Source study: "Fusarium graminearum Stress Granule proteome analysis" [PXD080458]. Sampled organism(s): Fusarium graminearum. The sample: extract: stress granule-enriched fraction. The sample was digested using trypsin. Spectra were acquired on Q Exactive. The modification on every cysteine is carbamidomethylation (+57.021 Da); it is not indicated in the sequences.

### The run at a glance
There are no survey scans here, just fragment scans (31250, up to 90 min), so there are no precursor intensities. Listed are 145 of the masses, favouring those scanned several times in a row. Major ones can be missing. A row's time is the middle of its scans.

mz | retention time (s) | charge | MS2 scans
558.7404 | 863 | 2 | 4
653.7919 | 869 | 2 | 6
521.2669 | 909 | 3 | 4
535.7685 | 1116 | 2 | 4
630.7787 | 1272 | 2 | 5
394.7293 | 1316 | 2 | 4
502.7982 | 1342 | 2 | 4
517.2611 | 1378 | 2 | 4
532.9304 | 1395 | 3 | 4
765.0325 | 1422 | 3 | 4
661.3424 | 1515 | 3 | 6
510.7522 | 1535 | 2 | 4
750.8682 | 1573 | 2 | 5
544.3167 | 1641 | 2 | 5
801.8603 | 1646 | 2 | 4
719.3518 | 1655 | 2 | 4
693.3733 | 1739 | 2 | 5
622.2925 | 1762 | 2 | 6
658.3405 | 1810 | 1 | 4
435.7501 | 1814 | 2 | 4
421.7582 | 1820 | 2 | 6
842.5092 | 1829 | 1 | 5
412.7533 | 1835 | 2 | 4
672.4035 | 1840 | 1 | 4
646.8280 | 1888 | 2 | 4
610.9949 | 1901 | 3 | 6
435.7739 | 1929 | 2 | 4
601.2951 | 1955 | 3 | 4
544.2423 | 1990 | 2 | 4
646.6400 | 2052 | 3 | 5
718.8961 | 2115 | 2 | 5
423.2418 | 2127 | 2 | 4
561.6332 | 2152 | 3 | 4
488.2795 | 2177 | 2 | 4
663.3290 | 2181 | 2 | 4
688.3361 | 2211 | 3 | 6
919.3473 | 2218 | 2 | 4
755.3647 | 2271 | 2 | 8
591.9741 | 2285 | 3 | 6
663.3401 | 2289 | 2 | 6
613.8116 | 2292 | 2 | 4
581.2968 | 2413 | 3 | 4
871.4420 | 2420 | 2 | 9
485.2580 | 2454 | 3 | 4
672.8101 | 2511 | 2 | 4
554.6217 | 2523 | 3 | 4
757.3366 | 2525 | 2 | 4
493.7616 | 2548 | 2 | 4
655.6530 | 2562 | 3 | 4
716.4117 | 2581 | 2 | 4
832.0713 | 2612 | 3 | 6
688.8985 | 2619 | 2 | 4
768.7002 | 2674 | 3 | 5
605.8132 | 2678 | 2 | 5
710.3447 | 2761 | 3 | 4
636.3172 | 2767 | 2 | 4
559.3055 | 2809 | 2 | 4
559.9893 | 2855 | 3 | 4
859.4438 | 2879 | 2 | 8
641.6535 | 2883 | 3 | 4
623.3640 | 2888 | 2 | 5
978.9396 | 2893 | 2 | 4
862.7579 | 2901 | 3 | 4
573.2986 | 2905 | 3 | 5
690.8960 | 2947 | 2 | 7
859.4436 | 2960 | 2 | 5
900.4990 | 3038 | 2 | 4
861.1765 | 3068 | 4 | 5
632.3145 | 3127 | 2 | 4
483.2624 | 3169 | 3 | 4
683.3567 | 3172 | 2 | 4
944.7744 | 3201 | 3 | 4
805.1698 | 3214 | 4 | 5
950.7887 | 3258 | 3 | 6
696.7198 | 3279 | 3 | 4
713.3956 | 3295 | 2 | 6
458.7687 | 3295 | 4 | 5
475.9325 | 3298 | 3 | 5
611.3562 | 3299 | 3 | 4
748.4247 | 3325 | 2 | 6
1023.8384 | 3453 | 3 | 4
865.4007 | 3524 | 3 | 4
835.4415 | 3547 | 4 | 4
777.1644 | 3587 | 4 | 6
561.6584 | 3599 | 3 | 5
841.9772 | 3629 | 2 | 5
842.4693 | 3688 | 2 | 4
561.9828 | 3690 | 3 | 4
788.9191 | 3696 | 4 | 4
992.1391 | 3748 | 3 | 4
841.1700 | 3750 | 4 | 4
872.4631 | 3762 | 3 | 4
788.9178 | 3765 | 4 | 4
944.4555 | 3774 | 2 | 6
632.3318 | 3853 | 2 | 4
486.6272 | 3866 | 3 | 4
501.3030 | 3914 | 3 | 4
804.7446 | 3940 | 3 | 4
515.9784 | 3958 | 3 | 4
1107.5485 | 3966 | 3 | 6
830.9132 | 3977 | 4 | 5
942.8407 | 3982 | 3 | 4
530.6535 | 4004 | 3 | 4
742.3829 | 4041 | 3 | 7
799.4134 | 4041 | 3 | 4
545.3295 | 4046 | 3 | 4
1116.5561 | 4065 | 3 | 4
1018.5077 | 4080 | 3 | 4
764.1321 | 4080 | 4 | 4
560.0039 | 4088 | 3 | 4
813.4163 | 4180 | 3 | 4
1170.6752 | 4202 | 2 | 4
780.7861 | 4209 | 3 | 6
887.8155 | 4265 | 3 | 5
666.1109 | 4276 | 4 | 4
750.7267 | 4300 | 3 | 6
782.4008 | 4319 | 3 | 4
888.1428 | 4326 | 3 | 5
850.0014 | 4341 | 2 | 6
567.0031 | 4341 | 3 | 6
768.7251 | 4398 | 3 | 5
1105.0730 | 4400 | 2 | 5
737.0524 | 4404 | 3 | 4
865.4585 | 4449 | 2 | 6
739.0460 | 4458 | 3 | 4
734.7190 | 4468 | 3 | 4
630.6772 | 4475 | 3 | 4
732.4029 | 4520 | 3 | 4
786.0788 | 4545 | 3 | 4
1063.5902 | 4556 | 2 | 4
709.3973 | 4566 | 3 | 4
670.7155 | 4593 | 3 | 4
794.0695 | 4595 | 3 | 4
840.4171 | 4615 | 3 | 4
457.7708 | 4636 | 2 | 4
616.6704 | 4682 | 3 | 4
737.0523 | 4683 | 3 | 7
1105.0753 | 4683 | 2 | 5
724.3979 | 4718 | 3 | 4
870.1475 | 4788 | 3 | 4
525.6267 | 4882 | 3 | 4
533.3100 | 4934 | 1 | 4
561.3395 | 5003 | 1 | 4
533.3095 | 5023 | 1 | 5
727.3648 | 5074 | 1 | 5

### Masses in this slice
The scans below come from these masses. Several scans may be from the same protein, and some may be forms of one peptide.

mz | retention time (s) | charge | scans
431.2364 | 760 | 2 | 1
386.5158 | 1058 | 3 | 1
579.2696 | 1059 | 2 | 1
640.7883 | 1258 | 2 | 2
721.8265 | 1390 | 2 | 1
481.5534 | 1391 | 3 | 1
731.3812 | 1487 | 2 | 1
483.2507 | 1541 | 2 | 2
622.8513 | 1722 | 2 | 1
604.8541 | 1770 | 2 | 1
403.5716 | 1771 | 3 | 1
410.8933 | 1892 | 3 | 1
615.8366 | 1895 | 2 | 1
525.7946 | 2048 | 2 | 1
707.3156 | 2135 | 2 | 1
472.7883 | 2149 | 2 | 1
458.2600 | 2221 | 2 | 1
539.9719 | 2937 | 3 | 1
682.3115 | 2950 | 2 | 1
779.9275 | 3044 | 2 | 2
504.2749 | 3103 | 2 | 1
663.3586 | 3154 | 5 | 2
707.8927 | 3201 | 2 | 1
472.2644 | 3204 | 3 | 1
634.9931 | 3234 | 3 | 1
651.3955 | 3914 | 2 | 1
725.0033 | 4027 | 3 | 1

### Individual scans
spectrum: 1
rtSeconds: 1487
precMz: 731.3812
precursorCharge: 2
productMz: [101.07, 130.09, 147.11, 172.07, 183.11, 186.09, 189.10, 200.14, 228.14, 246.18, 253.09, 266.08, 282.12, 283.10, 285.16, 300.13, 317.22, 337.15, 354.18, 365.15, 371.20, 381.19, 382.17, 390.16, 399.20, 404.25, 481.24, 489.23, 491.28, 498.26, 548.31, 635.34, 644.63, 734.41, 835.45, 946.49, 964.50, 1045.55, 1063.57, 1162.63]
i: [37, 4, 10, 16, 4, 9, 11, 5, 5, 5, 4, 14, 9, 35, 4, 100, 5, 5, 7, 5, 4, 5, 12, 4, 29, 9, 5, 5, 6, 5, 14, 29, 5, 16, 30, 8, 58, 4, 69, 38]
Proposed sequence: NGQVVETVSGSSAVK
Estimated probability: 0.99
Peak annotations: 101.07 -> imm Q, 130.09 -> y1-NH3, 147.11 -> y1, 172.07 -> b2, 186.09 -> int GQ, 200.14 -> int QV-CO, 228.14 -> int QV, 246.18 -> y2, 282.12 -> b3-H2O, 283.10 -> b3-NH3, 285.16 -> int GQV, 300.13 -> b3, 317.22 -> y3, 371.20 -> a4, 381.19 -> b4-H2O, 382.17 -> b4-NH3, 399.20 -> b4, 404.25 -> y4, 481.24 -> b5-NH3, 491.28 -> y5, 498.26 -> b5, 548.31 -> y6, 635.34 -> y7, 734.41 -> y8, 835.45 -> y9, 946.49 -> y10-H2O, 964.50 -> y10, 1045.55 -> y11-H2O, 1063.57 -> y11, 1162.63 -> y12

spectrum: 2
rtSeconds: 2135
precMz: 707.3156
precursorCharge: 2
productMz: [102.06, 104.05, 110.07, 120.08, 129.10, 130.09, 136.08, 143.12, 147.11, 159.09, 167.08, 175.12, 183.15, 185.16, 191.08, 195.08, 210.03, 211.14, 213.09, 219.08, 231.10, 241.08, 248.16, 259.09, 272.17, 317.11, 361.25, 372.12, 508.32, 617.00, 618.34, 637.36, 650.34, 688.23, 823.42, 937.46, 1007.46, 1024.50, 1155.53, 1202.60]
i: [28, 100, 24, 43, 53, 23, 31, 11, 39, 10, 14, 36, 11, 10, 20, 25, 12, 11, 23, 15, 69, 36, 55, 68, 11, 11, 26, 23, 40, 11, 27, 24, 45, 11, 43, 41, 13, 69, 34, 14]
Proposed sequence: EEMSNDAEFLTK
Estimated probability: 0.99
Peak annotations: 102.06 -> a1, 104.05 -> imm M, 120.08 -> imm F, 129.10 -> y1-H2O, 130.09 -> y1-NH3, 147.11 -> y1, 191.08 -> int MS-CO, 219.08 -> int MS, 231.10 -> a2, 241.08 -> b2-H2O, 248.16 -> y2, 259.09 -> b2, 317.11 -> int SND, 361.25 -> y3, 372.12 -> b3-H2O, 508.32 -> y4, 637.36 -> y5, 688.23 -> b6-H2O, 823.42 -> y7, 937.46 -> y8, 1007.46 -> y9-NH3, 1024.50 -> y9, 1155.53 -> y10

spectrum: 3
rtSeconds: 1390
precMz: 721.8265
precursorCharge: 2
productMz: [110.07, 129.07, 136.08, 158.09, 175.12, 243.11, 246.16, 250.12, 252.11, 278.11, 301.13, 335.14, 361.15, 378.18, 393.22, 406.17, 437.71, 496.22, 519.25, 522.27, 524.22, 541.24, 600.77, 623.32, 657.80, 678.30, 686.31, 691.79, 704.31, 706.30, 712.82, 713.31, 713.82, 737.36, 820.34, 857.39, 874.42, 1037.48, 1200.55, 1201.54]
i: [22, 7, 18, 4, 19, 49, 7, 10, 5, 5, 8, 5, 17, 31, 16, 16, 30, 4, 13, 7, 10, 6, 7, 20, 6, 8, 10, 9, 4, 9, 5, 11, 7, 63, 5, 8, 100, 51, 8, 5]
Proposed sequence: AGNYYHNTEFAR
Estimated probability: 0.99
Peak annotations: 110.07 -> imm H, 129.07 -> b2, 136.08 -> imm Y, 158.09 -> y1-NH3, 175.12 -> y1, 243.11 -> b3, 246.16 -> y2, 250.12 -> int NY-CO, 252.11 -> int HN, 278.11 -> int NY, 301.13 -> int YH, 335.14 -> int GNY, 378.18 -> a4, 393.22 -> y3, 406.17 -> b4, 437.71 -> y7++, 519.25 -> y8++, 522.27 -> y4, 600.77 -> y9++, 623.32 -> y5, 657.80 -> y10++, 678.30 -> a6, 686.31 -> y11++, 706.30 -> b6, 712.82 -> prec-H2O++, 713.31 -> prec-NH3++, 737.36 -> y6, 820.34 -> b7, 857.39 -> y7-NH3, 874.42 -> y7, 1037.48 -> y8, 1200.55 -> y9

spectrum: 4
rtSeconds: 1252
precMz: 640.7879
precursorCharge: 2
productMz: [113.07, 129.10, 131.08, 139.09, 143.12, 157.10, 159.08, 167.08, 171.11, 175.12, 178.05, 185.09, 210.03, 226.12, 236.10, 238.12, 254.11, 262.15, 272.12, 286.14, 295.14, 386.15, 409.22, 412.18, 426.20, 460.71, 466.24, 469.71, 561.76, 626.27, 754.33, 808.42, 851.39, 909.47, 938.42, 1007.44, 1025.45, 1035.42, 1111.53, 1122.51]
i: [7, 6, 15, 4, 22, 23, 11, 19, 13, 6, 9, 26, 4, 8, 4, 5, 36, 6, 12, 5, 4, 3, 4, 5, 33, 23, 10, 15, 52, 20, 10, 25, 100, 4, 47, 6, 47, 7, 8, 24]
Proposed sequence: GTPSSPQCGFSR
Estimated probability: 0.99
Peak annotations: 131.08 -> a2, 157.10 -> int PS-CO, 159.08 -> b2, 167.08 -> int PS-H2O, 175.12 -> y1, 185.09 -> int PS, 226.12 -> int PQ, 238.12 -> b3-H2O, 254.11 -> int PSS-H2O, 262.15 -> y2, 272.12 -> int PSS, 386.15 -> int PQC, 409.22 -> y3, 412.18 -> b5-H2O, 426.20 -> y7++, 460.71 -> y8-H2O++, 466.24 -> y4, 469.71 -> y8++, 561.76 -> y10++, 626.27 -> y5, 754.33 -> y6, 851.39 -> y7, 938.42 -> y8, 1007.44 -> y9-H2O, 1025.45 -> y9, 1122.51 -> y10
Another precursor seems to contribute: AVDSTPATQYTK (2+), giving 171.11 -> b2, 286.14 -> b3, 808.42 -> y7, 909.47 -> y8, 1111.53 -> y10

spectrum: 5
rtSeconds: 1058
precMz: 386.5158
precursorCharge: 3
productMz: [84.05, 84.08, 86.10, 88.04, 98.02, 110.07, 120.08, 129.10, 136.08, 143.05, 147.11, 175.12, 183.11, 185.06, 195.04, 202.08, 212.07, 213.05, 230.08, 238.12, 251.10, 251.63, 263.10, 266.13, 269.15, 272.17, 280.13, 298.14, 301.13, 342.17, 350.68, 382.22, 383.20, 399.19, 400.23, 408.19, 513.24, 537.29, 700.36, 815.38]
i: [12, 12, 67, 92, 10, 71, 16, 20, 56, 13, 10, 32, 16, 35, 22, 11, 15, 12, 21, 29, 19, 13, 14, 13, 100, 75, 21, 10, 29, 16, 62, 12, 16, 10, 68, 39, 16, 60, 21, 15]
Proposed sequence: DNLDYHQPR
Estimated probability: 0.99
Peak annotations: 84.05 -> imm Q-NH3, 86.10 -> imm L/I, 88.04 -> a1, 110.07 -> imm H, 136.08 -> imm Y, 175.12 -> y1, 202.08 -> a2, 212.07 -> b2-H2O, 213.05 -> b2-NH3, 230.08 -> b2, 266.13 -> int HQ, 269.15 -> y4++, 272.17 -> y2, 301.13 -> int YH, 342.17 -> y5-NH3++, 350.68 -> y5++, 382.22 -> y3-H2O, 383.20 -> y3-NH3, 399.19 -> y6-H2O++, 400.23 -> y3, 408.19 -> y6++, 513.24 -> y8-NH3++, 537.29 -> y4, 700.36 -> y5, 815.38 -> y6

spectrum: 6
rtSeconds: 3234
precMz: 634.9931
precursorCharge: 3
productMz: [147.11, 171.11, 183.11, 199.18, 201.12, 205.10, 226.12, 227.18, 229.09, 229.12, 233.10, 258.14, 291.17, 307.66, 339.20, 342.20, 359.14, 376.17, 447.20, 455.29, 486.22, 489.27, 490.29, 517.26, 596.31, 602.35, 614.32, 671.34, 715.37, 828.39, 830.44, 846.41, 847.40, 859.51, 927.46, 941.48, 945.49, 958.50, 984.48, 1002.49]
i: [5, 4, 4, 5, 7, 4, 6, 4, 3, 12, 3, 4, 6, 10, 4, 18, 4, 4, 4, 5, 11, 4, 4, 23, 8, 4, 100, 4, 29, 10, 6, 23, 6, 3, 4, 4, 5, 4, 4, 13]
Proposed sequence: LDILFNNAGVMTPPEGSK
Estimated probability: 0.99
Peak annotations: 147.11 -> y1, 199.18 -> int IL-CO, 201.12 -> a2, 205.10 -> int MT-CO, 227.18 -> int IL, 229.09 -> int NN, 229.12 -> b2, 233.10 -> int MT, 291.17 -> y3, 307.66 -> y6++, 342.20 -> b3, 376.17 -> int FNN, 447.20 -> int FNNA, 455.29 -> b4, 489.27 -> int DILF, 517.26 -> y5, 596.31 -> y6-H2O, 602.35 -> b5, 614.32 -> y6, 715.37 -> y7, 828.39 -> y8-H2O, 830.44 -> b7, 846.41 -> y8, 927.46 -> y9-H2O, 941.48 -> b9-NH3, 958.50 -> b9, 984.48 -> y10-H2O, 1002.49 -> y10

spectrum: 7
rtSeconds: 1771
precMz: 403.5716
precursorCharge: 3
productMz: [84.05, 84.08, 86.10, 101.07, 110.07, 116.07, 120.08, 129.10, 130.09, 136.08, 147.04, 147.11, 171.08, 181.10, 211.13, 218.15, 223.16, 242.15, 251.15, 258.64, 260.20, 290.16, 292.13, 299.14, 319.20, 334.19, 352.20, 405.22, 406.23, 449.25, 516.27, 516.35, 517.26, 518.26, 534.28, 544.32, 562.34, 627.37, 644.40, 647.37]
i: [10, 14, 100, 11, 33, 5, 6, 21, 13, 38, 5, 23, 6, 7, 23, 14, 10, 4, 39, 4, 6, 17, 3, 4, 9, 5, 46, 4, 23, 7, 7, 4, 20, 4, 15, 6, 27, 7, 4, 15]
Proposed sequence: HLTPLLQSTAK
Estimated probability: 0.99
Peak annotations: 84.05 -> imm Q-NH3, 84.08 -> imm K-NH3, 86.10 -> imm L/I, 101.07 -> imm Q, 110.07 -> imm H, 129.10 -> y1-H2O, 130.09 -> y1-NH3, 147.11 -> y1, 218.15 -> y2, 223.16 -> a2, 242.15 -> int LQ, 251.15 -> b2, 258.64 -> y5-H2O++, 319.20 -> y3, 334.19 -> b3-H2O, 352.20 -> b3, 406.23 -> y4, 449.25 -> b4, 517.26 -> y5-NH3, 544.32 -> b5-H2O, 562.34 -> b5, 647.37 -> y6

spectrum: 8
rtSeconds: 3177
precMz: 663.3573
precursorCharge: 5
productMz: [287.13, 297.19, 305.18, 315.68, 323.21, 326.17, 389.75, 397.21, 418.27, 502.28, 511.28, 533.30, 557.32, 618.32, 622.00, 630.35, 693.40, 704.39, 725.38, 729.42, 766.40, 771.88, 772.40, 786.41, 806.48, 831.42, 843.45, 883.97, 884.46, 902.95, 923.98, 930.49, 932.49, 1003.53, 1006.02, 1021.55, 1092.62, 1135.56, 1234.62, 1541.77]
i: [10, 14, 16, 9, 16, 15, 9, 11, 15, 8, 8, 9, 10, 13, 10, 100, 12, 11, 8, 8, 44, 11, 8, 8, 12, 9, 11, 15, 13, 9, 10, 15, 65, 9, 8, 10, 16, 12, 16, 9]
Proposed sequence: PLPAKPLDAISQAFPPKPHFTESNVPDLTGK
Estimated probability: 0.90
Peak annotations: 287.13 -> int SQA, 297.19 -> int PAK, 305.18 -> y3, 315.68 -> y6++, 323.21 -> int PPK, 326.17 -> int PLD, 397.21 -> int PLDA, 418.27 -> y4, 533.30 -> y5, 557.32 -> int PPKPH, 622.00 -> y17+++, 630.35 -> y6, 704.39 -> int PPKPHF, 729.42 -> y7, 766.40 -> y21+++, 843.45 -> y8, 883.97 -> y16++, 923.98 -> y17-NH3++, 930.49 -> y9, 932.49 -> y17++, 1003.53 -> b28+++, 1006.02 -> y18++, 1541.77 -> y14

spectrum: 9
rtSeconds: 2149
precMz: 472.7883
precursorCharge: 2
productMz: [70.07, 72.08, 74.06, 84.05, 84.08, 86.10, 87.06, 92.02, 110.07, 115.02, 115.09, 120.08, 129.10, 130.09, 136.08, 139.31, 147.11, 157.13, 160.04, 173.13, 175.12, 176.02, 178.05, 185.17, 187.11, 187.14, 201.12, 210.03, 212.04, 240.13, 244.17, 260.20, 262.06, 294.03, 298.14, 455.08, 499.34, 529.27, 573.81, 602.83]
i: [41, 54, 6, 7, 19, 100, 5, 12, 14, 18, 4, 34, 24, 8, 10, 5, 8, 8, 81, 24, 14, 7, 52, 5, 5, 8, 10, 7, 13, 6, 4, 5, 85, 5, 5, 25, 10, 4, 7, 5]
Proposed sequence: no confident match

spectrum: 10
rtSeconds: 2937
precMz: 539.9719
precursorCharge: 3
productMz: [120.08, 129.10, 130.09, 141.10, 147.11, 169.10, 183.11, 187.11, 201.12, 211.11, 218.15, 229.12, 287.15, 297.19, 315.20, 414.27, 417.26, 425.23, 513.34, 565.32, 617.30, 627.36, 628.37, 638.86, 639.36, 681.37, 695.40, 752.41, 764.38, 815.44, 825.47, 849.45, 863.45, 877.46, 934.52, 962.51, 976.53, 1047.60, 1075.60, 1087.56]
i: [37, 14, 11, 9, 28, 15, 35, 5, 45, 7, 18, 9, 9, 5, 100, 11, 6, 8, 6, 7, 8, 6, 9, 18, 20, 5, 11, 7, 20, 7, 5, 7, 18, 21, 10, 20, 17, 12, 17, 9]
Proposed sequence: EVIFRPTFDVVPAK
Estimated probability: 0.99
Peak annotations: 120.08 -> imm F, 129.10 -> y1-H2O, 130.09 -> y1-NH3, 141.10 -> int PA-CO, 147.11 -> y1, 169.10 -> int PA, 201.12 -> a2, 211.11 -> b2-H2O, 218.15 -> y2, 229.12 -> b2, 297.19 -> y3-H2O, 315.20 -> y3, 414.27 -> y4, 417.26 -> int IFR, 513.34 -> y5, 565.32 -> y10++, 627.36 -> b5-H2O, 628.37 -> y6, 638.86 -> y11++, 639.36 -> y11++ iso1, 695.40 -> y12++, 825.47 -> b7-H2O, 1087.56 -> b9-H2O

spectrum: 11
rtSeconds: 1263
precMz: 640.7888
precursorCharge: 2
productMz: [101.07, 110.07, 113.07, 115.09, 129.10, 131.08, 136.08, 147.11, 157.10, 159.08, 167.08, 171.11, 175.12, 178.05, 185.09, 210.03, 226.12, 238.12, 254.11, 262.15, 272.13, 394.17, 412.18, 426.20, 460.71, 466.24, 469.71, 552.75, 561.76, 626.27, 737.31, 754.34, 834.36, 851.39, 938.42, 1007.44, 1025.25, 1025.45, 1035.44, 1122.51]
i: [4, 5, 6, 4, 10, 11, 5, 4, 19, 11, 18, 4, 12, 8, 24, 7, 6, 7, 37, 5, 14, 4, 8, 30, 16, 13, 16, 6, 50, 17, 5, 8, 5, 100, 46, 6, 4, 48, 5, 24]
Same precursor as scan 4 and at about the same time. The peaks in common include that scan's y6, y7, y7++, y8, y8++, y9, y10 and y10++.
Proposed sequence: GTPSSPQCGFSR
Estimated probability: 0.99
Peak annotations: 101.07 -> imm Q, 131.08 -> a2, 157.10 -> int PS-CO, 159.08 -> b2, 167.08 -> int PS-H2O, 175.12 -> y1, 185.09 -> int PS, 226.12 -> int PQ, 238.12 -> b3-H2O, 254.11 -> int PSS-H2O, 262.15 -> y2, 272.13 -> int PSS, 412.18 -> b5-H2O, 426.20 -> y7++, 460.71 -> y8-H2O++, 466.24 -> y4, 469.71 -> y8++, 552.75 -> y10-H2O++, 561.76 -> y10++, 626.27 -> y5, 737.31 -> y6-NH3, 754.34 -> y6, 834.36 -> y7-NH3, 851.39 -> y7, 938.42 -> y8, 1007.44 -> y9-H2O, 1025.45 -> y9, 1122.51 -> y10

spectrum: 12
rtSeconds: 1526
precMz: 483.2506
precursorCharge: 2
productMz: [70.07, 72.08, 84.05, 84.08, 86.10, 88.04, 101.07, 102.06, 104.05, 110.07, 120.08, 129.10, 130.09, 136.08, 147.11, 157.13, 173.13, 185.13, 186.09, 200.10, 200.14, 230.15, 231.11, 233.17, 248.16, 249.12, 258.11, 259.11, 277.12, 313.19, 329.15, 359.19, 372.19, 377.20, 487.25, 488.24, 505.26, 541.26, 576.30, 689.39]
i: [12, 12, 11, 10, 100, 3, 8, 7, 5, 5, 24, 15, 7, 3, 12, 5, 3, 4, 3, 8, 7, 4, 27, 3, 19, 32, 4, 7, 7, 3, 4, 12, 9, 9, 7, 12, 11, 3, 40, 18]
Proposed sequence: EFLAQETK
Estimated probability: 0.99
Peak annotations: 84.05 -> imm E-H2O, 84.08 -> imm K-NH3, 86.10 -> imm L/I, 101.07 -> imm Q, 102.06 -> a1, 120.08 -> imm F, 129.10 -> y1-H2O, 130.09 -> y1-NH3, 147.11 -> y1, 157.13 -> int LA-CO, 185.13 -> int LA, 200.10 -> int AQ, 230.15 -> y2-H2O, 248.16 -> y2, 249.12 -> a2, 258.11 -> int QE, 259.11 -> b2-H2O, 277.12 -> b2, 313.19 -> int LAQ, 329.15 -> int AQE, 359.19 -> y3-H2O, 372.19 -> b3-H2O, 377.20 -> y3, 487.25 -> y4-H2O, 488.24 -> y4-NH3, 505.26 -> y4, 576.30 -> y5, 689.39 -> y6

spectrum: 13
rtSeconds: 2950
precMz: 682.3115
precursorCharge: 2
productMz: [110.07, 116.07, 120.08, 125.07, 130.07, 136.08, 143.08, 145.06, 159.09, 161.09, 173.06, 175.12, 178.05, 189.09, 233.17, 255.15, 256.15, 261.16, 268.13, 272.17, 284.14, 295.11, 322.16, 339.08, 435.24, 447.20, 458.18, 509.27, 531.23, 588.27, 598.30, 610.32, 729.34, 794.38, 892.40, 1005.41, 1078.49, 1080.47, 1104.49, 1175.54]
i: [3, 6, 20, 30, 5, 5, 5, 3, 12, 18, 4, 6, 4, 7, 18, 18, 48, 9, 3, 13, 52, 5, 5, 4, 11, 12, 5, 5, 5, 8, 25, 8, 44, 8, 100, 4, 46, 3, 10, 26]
Proposed sequence: TSPWYMYYPR
Estimated probability: 0.99
Peak annotations: 136.08 -> imm Y, 159.09 -> imm W, 161.09 -> a2, 175.12 -> y1, 189.09 -> b2, 255.15 -> y2-NH3, 256.15 -> int PW-CO, 268.13 -> b3-H2O, 272.17 -> y2, 284.14 -> int PW, 295.11 -> int YM, 435.24 -> y3, 447.20 -> int PWY, 458.18 -> int YMY, 531.23 -> y7-NH3++, 588.27 -> y8++, 598.30 -> y4, 729.34 -> y5, 892.40 -> y6, 1078.49 -> y7, 1175.54 -> y8

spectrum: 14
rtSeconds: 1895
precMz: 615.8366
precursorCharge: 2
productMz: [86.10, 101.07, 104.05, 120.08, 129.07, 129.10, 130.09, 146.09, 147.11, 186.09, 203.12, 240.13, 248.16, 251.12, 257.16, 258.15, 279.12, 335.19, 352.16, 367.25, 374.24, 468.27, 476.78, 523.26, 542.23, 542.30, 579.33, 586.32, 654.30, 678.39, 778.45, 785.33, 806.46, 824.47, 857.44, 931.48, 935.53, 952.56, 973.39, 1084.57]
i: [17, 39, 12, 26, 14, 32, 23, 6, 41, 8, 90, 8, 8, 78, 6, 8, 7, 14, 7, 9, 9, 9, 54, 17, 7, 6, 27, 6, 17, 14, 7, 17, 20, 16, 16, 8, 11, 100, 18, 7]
Proposed sequence: FMPIRPDVQK
Estimated probability: 0.99
Peak annotations: 86.10 -> imm L/I, 101.07 -> imm Q, 104.05 -> imm M, 120.08 -> imm F, 129.10 -> y1-H2O, 130.09 -> y1-NH3, 147.11 -> y1, 251.12 -> a2, 257.16 -> y2-H2O, 258.15 -> y2-NH3, 279.12 -> b2, 367.25 -> int PIR, 374.24 -> y3, 468.27 -> y8-NH3++, 476.78 -> y8++, 542.30 -> y9++, 579.33 -> int PIRPD, 586.32 -> y5, 678.39 -> int PIRPDV, 857.44 -> b7, 935.53 -> y8-NH3, 952.56 -> y8, 1084.57 -> b9
Another precursor seems to contribute: AGQGMMMGMSTK (2+), giving 129.07 -> b2, 248.16 -> y2, 335.19 -> y3, 523.26 -> y5, 654.30 -> y6, 785.33 -> y7

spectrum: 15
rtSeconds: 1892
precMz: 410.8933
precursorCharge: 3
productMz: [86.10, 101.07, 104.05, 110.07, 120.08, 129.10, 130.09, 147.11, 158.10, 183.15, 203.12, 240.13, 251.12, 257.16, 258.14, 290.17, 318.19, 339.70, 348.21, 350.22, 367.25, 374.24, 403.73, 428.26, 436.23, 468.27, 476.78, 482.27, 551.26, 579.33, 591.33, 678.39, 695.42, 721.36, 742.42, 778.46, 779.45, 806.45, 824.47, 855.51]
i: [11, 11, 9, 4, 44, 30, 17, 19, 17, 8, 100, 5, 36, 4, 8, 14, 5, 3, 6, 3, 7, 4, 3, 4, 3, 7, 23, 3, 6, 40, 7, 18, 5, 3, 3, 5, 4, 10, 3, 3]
Same neutral mass as scan 14, in a different charge state and at about the same time. Recurring here: scan 14's y1, y3 and y8++.
Proposed sequence: FMPIRPDVQK
Estimated probability: 0.99
Peak annotations: 86.10 -> imm L/I, 101.07 -> imm Q, 104.05 -> imm M, 120.08 -> imm F, 129.10 -> y1-H2O, 130.09 -> y1-NH3, 147.11 -> y1, 251.12 -> a2, 257.16 -> y2-H2O, 258.14 -> y2-NH3, 318.19 -> y8+++, 367.25 -> int PIR, 374.24 -> y3, 428.26 -> y7++, 468.27 -> y8-NH3++, 476.78 -> y8++, 482.27 -> int IRPD, 579.33 -> int PIRPD, 678.39 -> int PIRPDV, 742.42 -> y6, 855.51 -> y7

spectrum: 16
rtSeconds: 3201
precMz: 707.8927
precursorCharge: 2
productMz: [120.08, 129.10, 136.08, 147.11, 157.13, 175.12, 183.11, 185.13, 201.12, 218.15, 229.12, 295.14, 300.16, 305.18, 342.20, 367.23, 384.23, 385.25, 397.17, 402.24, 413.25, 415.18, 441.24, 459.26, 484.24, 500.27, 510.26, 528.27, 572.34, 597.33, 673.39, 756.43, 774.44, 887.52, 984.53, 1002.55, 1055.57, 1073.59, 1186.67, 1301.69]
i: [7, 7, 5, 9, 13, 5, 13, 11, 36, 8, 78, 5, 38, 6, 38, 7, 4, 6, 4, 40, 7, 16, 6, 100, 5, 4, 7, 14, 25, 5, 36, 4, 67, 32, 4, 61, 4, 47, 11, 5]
Proposed sequence: LDLADLTTIGPSAK
Estimated probability: 0.99
Peak annotations: 129.10 -> y1-H2O, 147.11 -> y1, 157.13 -> int LA-CO, 185.13 -> int LA, 201.12 -> a2, 218.15 -> y2, 229.12 -> b2, 300.16 -> int DLA, 305.18 -> y3, 342.20 -> b3, 384.23 -> y4-H2O, 402.24 -> y4, 415.18 -> int DLAD, 441.24 -> y5-H2O, 459.26 -> y5, 500.27 -> a5, 510.26 -> b5-H2O, 528.27 -> b5, 572.34 -> y6, 673.39 -> y7, 756.43 -> y8-H2O, 774.44 -> y8, 887.52 -> y9, 984.53 -> y10-H2O, 1002.55 -> y10, 1055.57 -> y11-H2O, 1073.59 -> y11, 1186.67 -> y12, 1301.69 -> y13

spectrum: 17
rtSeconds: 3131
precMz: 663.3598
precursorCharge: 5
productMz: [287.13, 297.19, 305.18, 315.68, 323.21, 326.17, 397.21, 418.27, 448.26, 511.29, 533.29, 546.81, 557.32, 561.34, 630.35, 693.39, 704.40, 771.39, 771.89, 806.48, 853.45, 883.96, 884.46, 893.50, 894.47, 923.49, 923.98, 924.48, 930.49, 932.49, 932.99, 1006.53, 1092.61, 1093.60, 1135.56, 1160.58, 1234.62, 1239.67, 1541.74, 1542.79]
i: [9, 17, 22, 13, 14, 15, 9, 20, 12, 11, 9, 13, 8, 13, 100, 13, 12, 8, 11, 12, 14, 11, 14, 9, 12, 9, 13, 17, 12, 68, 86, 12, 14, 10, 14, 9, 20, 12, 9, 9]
The same precursor as scan 8. Shared peaks include scan 8's y3, y4, y5, y6, y6++, y9, y16++ and y17++.
Proposed sequence: PLPAKPLDAISQAFPPKPHFTESNVPDLTGK
Estimated probability: 0.90
Peak annotations: 287.13 -> int SQA, 297.19 -> int PAK, 305.18 -> y3, 315.68 -> y6++, 323.21 -> int PPK, 326.17 -> int PLD, 397.21 -> int PLDA, 418.27 -> y4, 533.29 -> y5, 557.32 -> int PPKPH, 630.35 -> y6, 771.39 -> y14++, 771.89 -> y14++ iso1, 883.96 -> y16++, 884.46 -> y16++ iso1, 923.49 -> y17-H2O++, 923.98 -> y17-NH3++, 924.48 -> y17-NH3++ iso1, 930.49 -> y9, 932.49 -> y17++, 932.99 -> y17++ iso1, 1160.58 -> y11

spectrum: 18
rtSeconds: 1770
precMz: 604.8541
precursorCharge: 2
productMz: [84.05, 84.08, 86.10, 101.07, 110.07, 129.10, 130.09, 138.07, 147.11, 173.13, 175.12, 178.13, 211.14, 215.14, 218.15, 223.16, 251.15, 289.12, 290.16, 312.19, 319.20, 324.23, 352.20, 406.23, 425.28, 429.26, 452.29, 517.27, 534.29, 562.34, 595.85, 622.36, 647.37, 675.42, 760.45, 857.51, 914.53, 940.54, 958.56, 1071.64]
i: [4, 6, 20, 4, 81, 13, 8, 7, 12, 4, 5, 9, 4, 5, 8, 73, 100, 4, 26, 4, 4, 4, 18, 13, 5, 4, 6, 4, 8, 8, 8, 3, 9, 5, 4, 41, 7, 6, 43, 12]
Same neutral mass as scan 7, in a different charge state and at about the same time. Recurring here: that scan's b2, b3, b5, y1, y2, y3, y4 and y6.
Proposed sequence: HLTPLLQSTAK
Estimated probability: 0.99
Peak annotations: 84.05 -> imm Q-NH3, 84.08 -> imm K-NH3, 86.10 -> imm L/I, 101.07 -> imm Q, 110.07 -> imm H, 129.10 -> y1-H2O, 130.09 -> y1-NH3, 147.11 -> y1, 211.14 -> int PL, 215.14 -> int LT, 218.15 -> y2, 223.16 -> a2, 251.15 -> b2, 312.19 -> int LTP, 319.20 -> y3, 324.23 -> int PLL, 352.20 -> b3, 406.23 -> y4, 425.28 -> int LTPL, 429.26 -> y8++, 452.29 -> int PLLQ, 517.27 -> y5-NH3, 534.29 -> y5, 562.34 -> b5, 595.85 -> prec-H2O++, 647.37 -> y6, 675.42 -> b6, 760.45 -> y7, 857.51 -> y8, 940.54 -> y9-H2O, 958.56 -> y9, 1071.64 -> y10

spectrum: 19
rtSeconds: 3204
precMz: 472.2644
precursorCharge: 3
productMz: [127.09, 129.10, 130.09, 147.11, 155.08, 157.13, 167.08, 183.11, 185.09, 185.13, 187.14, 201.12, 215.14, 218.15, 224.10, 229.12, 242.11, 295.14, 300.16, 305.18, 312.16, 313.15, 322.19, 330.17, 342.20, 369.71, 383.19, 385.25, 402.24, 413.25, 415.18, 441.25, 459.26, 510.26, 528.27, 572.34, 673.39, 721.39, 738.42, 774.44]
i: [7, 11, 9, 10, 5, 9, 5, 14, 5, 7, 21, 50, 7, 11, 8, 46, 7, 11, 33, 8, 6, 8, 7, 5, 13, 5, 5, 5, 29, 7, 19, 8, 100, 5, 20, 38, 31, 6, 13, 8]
The same neutral mass as scan 16, in a different charge state and at about the same time. Recurring here: scan 16's y1, y2, y3, y4, y5, y6, y7 and y8.
Proposed sequence: LDLADLTTIGPSAK
Estimated probability: 0.99
Peak annotations: 127.09 -> int GP-CO, 129.10 -> y1-H2O, 130.09 -> y1-NH3, 147.11 -> y1, 155.08 -> int GP, 157.13 -> int LA-CO, 167.08 -> int PS-H2O, 185.09 -> int PS, 185.13 -> int LA, 187.14 -> int LT-CO, 201.12 -> a2, 215.14 -> int LT, 218.15 -> y2, 224.10 -> int GPS-H2O, 229.12 -> b2, 242.11 -> int GPS, 300.16 -> int DLA, 305.18 -> y3, 312.16 -> int DLT-H2O, 313.15 -> int GPSA, 330.17 -> int DLT, 342.20 -> b3, 402.24 -> y4, 415.18 -> int DLAD, 441.25 -> y5-H2O, 459.26 -> y5, 510.26 -> b5-H2O, 528.27 -> b5, 572.34 -> y6, 673.39 -> y7, 774.44 -> y8

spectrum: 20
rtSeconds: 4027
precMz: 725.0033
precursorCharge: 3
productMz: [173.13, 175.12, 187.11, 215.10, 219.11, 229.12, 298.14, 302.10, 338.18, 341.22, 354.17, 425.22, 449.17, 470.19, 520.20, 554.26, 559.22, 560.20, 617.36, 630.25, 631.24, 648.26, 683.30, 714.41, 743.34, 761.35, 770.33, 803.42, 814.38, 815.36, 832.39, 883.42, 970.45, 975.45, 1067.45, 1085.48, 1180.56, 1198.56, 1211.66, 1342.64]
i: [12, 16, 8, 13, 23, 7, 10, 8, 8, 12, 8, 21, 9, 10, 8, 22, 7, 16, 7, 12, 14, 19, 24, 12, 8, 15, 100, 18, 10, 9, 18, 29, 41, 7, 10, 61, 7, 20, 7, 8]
Proposed sequence: none found

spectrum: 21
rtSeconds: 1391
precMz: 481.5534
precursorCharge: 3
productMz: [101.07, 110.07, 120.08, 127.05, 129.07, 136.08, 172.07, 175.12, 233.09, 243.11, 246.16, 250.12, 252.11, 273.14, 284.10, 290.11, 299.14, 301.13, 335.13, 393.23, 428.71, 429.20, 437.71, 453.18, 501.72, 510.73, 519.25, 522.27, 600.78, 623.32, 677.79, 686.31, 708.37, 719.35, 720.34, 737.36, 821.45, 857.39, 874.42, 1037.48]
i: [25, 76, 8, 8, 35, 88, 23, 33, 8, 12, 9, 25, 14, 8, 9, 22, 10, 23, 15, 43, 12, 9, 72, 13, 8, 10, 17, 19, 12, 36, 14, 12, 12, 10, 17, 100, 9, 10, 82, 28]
Same neutral mass as scan 3, at another charge and at about the same time. The peaks in common include that scan's y5, y6, y7, y7++, y8, y8++, y9++ and y11++.
Proposed sequence: AGNYYHNTEFAR
Estimated probability: 0.99
Peak annotations: 101.07 -> a2, 110.07 -> imm H, 120.08 -> imm F, 129.07 -> b2, 136.08 -> imm Y, 172.07 -> int GN, 175.12 -> y1, 243.11 -> b3, 246.16 -> y2, 252.11 -> int HN, 273.14 -> int YH-CO, 301.13 -> int YH, 335.13 -> int GNY, 393.23 -> y3, 428.71 -> y7-H2O++, 429.20 -> y7-NH3++, 437.71 -> y7++, 510.73 -> y8-NH3++, 519.25 -> y8++, 522.27 -> y4, 600.78 -> y9++, 623.32 -> y5, 677.79 -> y11-NH3++, 686.31 -> y11++, 719.35 -> y6-H2O, 720.34 -> y6-NH3, 737.36 -> y6, 857.39 -> y7-NH3, 874.42 -> y7, 1037.48 -> y8

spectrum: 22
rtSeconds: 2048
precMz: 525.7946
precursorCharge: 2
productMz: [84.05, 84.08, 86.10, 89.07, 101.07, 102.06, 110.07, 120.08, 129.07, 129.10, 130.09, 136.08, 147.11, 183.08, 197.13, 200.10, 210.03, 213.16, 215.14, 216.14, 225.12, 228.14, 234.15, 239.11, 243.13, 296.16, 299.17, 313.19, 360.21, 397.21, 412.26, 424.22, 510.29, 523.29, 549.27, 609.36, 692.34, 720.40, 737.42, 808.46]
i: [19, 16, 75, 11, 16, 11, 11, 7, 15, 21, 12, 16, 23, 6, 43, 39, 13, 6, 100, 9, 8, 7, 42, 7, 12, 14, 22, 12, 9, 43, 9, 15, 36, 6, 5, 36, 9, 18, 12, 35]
Proposed sequence: EIAQVLYSK
Estimated probability: 0.99
Peak annotations: 84.05 -> imm E-H2O, 84.08 -> imm K-NH3, 86.10 -> imm L/I, 101.07 -> imm Q, 102.06 -> a1, 129.10 -> y1-H2O, 130.09 -> y1-NH3, 136.08 -> imm Y, 147.11 -> y1, 200.10 -> int AQ, 213.16 -> int VL, 215.14 -> a2, 225.12 -> b2-H2O, 228.14 -> int QV, 234.15 -> y2, 243.13 -> b2, 296.16 -> b3-H2O, 299.17 -> int AQV, 313.19 -> int IAQ, 360.21 -> y6-H2O++, 397.21 -> y3, 412.26 -> int IAQV, 424.22 -> b4-H2O, 510.29 -> y4, 523.29 -> b5-H2O, 609.36 -> y5, 720.40 -> y6-NH3, 737.42 -> y6, 808.46 -> y7

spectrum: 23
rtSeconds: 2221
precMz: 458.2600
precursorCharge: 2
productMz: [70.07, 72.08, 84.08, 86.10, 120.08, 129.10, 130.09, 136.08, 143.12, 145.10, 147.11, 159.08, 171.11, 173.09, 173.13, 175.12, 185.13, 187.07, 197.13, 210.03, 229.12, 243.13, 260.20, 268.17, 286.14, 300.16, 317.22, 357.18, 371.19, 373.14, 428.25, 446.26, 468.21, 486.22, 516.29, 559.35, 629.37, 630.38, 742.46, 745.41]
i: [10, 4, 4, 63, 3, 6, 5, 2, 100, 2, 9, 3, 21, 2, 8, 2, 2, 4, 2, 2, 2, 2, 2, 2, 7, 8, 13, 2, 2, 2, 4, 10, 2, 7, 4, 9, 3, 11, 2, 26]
Proposed sequence: GLDAIEGIK
Estimated probability: 0.99
Peak annotations: 84.08 -> imm K-NH3, 86.10 -> imm L/I, 129.10 -> y1-H2O, 130.09 -> y1-NH3, 143.12 -> a2, 147.11 -> y1, 159.08 -> int DA-CO, 171.11 -> b2, 185.13 -> int AI, 187.07 -> int DA, 229.12 -> int LD, 243.13 -> int IE, 260.20 -> y2, 286.14 -> b3, 300.16 -> int LDA, 317.22 -> y3, 357.18 -> b4, 371.19 -> int AIEG, 428.25 -> y4-H2O, 446.26 -> y4, 559.35 -> y5, 630.38 -> y6, 745.41 -> y7

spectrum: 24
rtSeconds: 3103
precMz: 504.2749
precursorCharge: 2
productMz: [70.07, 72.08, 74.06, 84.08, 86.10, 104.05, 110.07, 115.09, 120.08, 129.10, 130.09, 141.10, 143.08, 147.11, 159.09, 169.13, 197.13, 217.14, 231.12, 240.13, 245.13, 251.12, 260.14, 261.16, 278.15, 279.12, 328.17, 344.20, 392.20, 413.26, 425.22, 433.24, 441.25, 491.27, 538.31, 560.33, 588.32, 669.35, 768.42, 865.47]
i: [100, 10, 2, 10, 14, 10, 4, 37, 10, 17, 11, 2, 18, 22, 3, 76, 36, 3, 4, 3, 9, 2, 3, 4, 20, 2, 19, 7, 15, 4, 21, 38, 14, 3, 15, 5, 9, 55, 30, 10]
Proposed sequence: AAPVMLFMK
Estimated probability: 0.99
Peak annotations: 70.07 -> imm P, 72.08 -> imm V, 84.08 -> imm K-NH3, 86.10 -> imm L/I, 104.05 -> imm M, 115.09 -> a2, 120.08 -> imm F, 129.10 -> y1-H2O, 130.09 -> y1-NH3, 143.08 -> b2, 147.11 -> y1, 169.13 -> int PV-CO, 197.13 -> int PV, 217.14 -> int ML-CO, 231.12 -> int VM, 240.13 -> b3, 245.13 -> int ML, 251.12 -> int FM-CO, 260.14 -> y2-H2O, 261.16 -> int LF, 278.15 -> y2, 279.12 -> int FM, 328.17 -> int PVM, 344.20 -> int VML, 392.20 -> int MLF, 425.22 -> y3, 433.24 -> y7++, 441.25 -> int PVML, 491.27 -> int VMLF, 538.31 -> y4, 588.32 -> int PVMLF, 669.35 -> y5, 768.42 -> y6, 865.47 -> y7

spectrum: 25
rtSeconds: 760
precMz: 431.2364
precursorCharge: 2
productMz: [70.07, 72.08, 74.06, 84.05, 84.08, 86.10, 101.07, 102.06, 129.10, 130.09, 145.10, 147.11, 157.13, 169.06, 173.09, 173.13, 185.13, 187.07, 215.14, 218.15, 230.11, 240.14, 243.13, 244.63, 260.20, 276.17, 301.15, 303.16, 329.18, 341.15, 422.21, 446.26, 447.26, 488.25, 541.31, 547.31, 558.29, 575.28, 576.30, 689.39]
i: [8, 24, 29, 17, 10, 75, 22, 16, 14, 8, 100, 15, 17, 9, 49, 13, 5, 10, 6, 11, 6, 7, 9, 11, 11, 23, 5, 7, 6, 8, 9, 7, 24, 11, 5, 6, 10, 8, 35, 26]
Proposed sequence: TAIETQAK
Estimated probability: 0.99
Peak annotations: 74.06 -> a1, 84.05 -> imm E-H2O, 84.08 -> imm K-NH3, 86.10 -> imm L/I, 101.07 -> imm Q, 102.06 -> imm E, 129.10 -> y1-H2O, 130.09 -> y1-NH3, 145.10 -> a2, 147.11 -> y1, 157.13 -> int AI-CO, 173.09 -> b2, 185.13 -> int AI, 215.14 -> int IE-CO, 218.15 -> y2, 230.11 -> int TQ, 243.13 -> int IE, 301.15 -> int TQA, 329.18 -> y3-NH3, 447.26 -> y4, 558.29 -> y5-H2O, 576.30 -> y5, 689.39 -> y6

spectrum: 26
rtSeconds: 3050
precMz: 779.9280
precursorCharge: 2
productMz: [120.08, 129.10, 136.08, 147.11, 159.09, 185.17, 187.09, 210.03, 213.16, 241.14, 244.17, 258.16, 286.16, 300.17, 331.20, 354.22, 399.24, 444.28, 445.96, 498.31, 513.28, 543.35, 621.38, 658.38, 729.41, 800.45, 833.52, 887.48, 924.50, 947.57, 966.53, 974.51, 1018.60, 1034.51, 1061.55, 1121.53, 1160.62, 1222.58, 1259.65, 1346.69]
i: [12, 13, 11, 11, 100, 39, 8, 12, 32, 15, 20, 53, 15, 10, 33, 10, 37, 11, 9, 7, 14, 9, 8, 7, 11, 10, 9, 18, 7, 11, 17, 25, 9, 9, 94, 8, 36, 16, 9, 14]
Proposed sequence: VIWVSSSAADVLSPK
Estimated probability: 0.99
Peak annotations: 129.10 -> y1-H2O, 147.11 -> y1, 159.09 -> imm W, 185.17 -> a2, 213.16 -> b2, 244.17 -> y2, 258.16 -> int WV-CO, 286.16 -> int WV, 300.17 -> int IW, 331.20 -> y3, 399.24 -> b3, 444.28 -> y4, 498.31 -> b4, 543.35 -> y5, 658.38 -> y6, 729.41 -> y7, 800.45 -> y8, 887.48 -> y9, 974.51 -> y10, 1061.55 -> y11, 1160.62 -> y12, 1346.69 -> y13

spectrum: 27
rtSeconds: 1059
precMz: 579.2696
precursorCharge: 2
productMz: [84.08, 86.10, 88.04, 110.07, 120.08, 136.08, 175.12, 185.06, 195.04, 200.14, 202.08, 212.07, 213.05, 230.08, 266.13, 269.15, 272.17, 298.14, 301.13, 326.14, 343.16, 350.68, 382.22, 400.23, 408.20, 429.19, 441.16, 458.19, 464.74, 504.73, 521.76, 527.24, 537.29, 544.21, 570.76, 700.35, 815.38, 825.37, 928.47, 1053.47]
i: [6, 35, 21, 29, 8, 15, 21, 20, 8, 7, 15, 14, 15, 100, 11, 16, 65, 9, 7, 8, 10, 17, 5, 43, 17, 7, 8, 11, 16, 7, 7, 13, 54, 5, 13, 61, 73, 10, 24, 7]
The same neutral mass as scan 5, in a different charge state and at about the same time. Recurring here: that scan's y2, y3, y4, y4++, y5, y5++, y6 and y6++.
Proposed sequence: DNLDYHQPR
Estimated probability: 0.99
Peak annotations: 86.10 -> imm L/I, 88.04 -> a1, 110.07 -> imm H, 136.08 -> imm Y, 175.12 -> y1, 202.08 -> a2, 212.07 -> b2-H2O, 213.05 -> b2-NH3, 230.08 -> b2, 266.13 -> int HQ, 269.15 -> y4++, 272.17 -> y2, 301.13 -> int YH, 326.14 -> b3-NH3, 343.16 -> b3, 350.68 -> y5++, 382.22 -> y3-H2O, 400.23 -> y3, 408.20 -> y6++, 429.19 -> int YHQ, 441.16 -> b4-NH3, 458.19 -> b4, 464.74 -> y7++, 521.76 -> y8++, 537.29 -> y4, 544.21 -> int DYHQ, 570.76 -> prec-NH3++, 700.35 -> y5, 815.38 -> y6, 928.47 -> y7

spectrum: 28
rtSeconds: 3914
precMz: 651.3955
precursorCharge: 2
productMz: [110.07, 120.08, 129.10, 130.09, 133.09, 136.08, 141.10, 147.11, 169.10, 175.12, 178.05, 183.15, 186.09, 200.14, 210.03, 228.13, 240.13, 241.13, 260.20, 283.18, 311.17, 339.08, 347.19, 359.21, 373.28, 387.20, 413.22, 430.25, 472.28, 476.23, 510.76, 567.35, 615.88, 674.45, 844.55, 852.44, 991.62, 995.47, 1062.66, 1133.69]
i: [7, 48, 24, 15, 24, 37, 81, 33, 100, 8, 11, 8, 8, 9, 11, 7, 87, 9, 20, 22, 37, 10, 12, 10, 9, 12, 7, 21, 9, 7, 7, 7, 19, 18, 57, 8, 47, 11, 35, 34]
Proposed sequence: APAAFGLTSLLLK
Estimated probability: 0.99
Peak annotations: 120.08 -> imm F, 129.10 -> y1-H2O, 130.09 -> y1-NH3, 141.10 -> a2, 147.11 -> y1, 169.10 -> b2, 240.13 -> b3, 260.20 -> y2, 283.18 -> a4, 311.17 -> b4, 373.28 -> y3, 387.20 -> int PAAF, 567.35 -> y11++, 615.88 -> y12++, 674.45 -> y6, 844.55 -> y8, 991.62 -> y9, 1062.66 -> y10, 1133.69 -> y11

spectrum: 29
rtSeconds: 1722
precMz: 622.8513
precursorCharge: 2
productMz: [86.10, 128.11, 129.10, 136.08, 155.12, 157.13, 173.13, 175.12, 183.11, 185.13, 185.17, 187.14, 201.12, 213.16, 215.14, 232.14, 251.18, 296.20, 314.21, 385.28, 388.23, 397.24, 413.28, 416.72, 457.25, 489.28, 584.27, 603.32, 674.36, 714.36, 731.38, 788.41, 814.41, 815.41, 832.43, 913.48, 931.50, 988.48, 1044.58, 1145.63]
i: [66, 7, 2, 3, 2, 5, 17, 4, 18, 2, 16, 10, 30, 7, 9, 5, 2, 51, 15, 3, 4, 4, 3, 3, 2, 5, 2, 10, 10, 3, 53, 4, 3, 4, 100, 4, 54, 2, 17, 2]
Proposed sequence: VTIVTGANTGVGR
Estimated probability: 0.99
Peak annotations: 86.10 -> imm L/I, 173.13 -> a2, 175.12 -> y1, 183.11 -> b2-H2O, 185.17 -> int IV-CO, 187.14 -> int TI-CO, 201.12 -> b2, 213.16 -> int IV, 215.14 -> int TI, 232.14 -> y2, 296.20 -> b3-H2O, 314.21 -> b3, 385.28 -> a4, 388.23 -> y4, 413.28 -> b4, 416.72 -> y9++, 457.25 -> y10-H2O++, 489.28 -> y5, 603.32 -> y6, 674.36 -> y7, 714.36 -> y8-NH3, 731.38 -> y8, 814.41 -> y9-H2O, 815.41 -> y9-NH3, 832.43 -> y9, 913.48 -> y10-H2O, 931.50 -> y10, 1044.58 -> y11, 1145.63 -> y12

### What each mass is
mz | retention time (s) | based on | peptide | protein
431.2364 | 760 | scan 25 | TAIETQAK | Thioredoxin domain-containing protein (A0A2H3FU57)
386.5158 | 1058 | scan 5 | DNLDYHQPR | Oxidoreductase (A0A2H3GMG6)
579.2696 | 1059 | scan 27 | DNLDYHQPR | Oxidoreductase (A0A2H3GMG6)
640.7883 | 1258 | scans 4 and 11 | GTPSSPQCGFSR | Thioredoxin domain-containing protein (A0A2H3FU57)
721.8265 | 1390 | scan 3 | AGNYYHNTEFAR | Oxidoreductase (A0A2H3GMG6)
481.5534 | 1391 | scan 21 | AGNYYHNTEFAR | Oxidoreductase (A0A2H3GMG6)
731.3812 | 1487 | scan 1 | NGQVVETVSGSSAVK | Thioredoxin domain-containing protein (A0A2H3FU57)
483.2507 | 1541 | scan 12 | EFLAQETK | Oxidoreductase (A0A2H3GMG6)
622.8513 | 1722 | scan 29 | VTIVTGANTGVGR | Oxidoreductase (A0A2H3GMG6)
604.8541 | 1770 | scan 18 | HLTPLLQSTAK | Oxidoreductase (A0A2H3GMG6)
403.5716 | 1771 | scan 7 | HLTPLLQSTAK | Oxidoreductase (A0A2H3GMG6)
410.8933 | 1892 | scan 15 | FMPIRPDVQK | Oxidoreductase (A0A2H3GMG6)
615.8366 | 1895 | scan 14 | FMPIRPDVQK | Oxidoreductase (A0A2H3GMG6)
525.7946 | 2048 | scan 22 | EIAQVLYSK | Oxidoreductase (A0A2H3GMG6)
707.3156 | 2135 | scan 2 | EEMSNDAEFLTK | Thioredoxin domain-containing protein (A0A2H3FU57)
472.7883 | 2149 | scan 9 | unknown | -
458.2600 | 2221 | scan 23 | GLDAIEGIK | Oxidoreductase (A0A2H3GMG6)
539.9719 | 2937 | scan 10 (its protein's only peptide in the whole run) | EVIFRPTFDVVPAK | Chromosome 1, complete genome (I1RA63) (rests on one peptide)
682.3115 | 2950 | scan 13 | TSPWYMYYPR | Oxidoreductase (A0A2H3GMG6)
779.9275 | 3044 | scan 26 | VIWVSSSAADVLSPK | Oxidoreductase (A0A2H3GMG6)
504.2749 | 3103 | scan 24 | AAPVMLFMK | Thioredoxin domain-containing protein (A0A2H3FU57)
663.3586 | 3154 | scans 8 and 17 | PLPAKPLDAISQAFPPKPHFTESNVPDLTGK | Oxidoreductase (A0A2H3GMG6)
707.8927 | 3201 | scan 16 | LDLADLTTIGPSAK | Oxidoreductase (A0A2H3GMG6)
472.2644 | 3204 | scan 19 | LDLADLTTIGPSAK | Oxidoreductase (A0A2H3GMG6)
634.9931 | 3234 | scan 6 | LDILFNNAGVMTPPEGSK | Oxidoreductase (A0A2H3GMG6)
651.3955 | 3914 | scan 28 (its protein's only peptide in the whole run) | APAAFGLTSLLLK | Zinc transporter ZIP9 (A0A2H3HLM5) (rests on one peptide)
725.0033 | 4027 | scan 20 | unknown | -

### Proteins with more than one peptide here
- Scans 1, 2, 4, 11, 24 and 25: 5 peptides of Thioredoxin domain-containing protein (FUG_LOCUS580593, A0A2H3FU57, Gibberella zeae). These scans cover residues 90-104, 107-114, 158-178 and 233-244 of its 253 residues.
- Scans 3, 5, 6, 7, 8, 12, 13, 14, 15, 16, 17, 18, 19, 21, 22, 23, 26, 27 and 29: 13 peptides of Oxidoreductase (FUG_LOCUS18660, A0A2H3GMG6, Gibberella zeae). These scans cover residues 2-54, 68-76, 91-130, 152-162, 171-185, 191-199, 210-221, 245-254 and 292-301 of its 331 residues.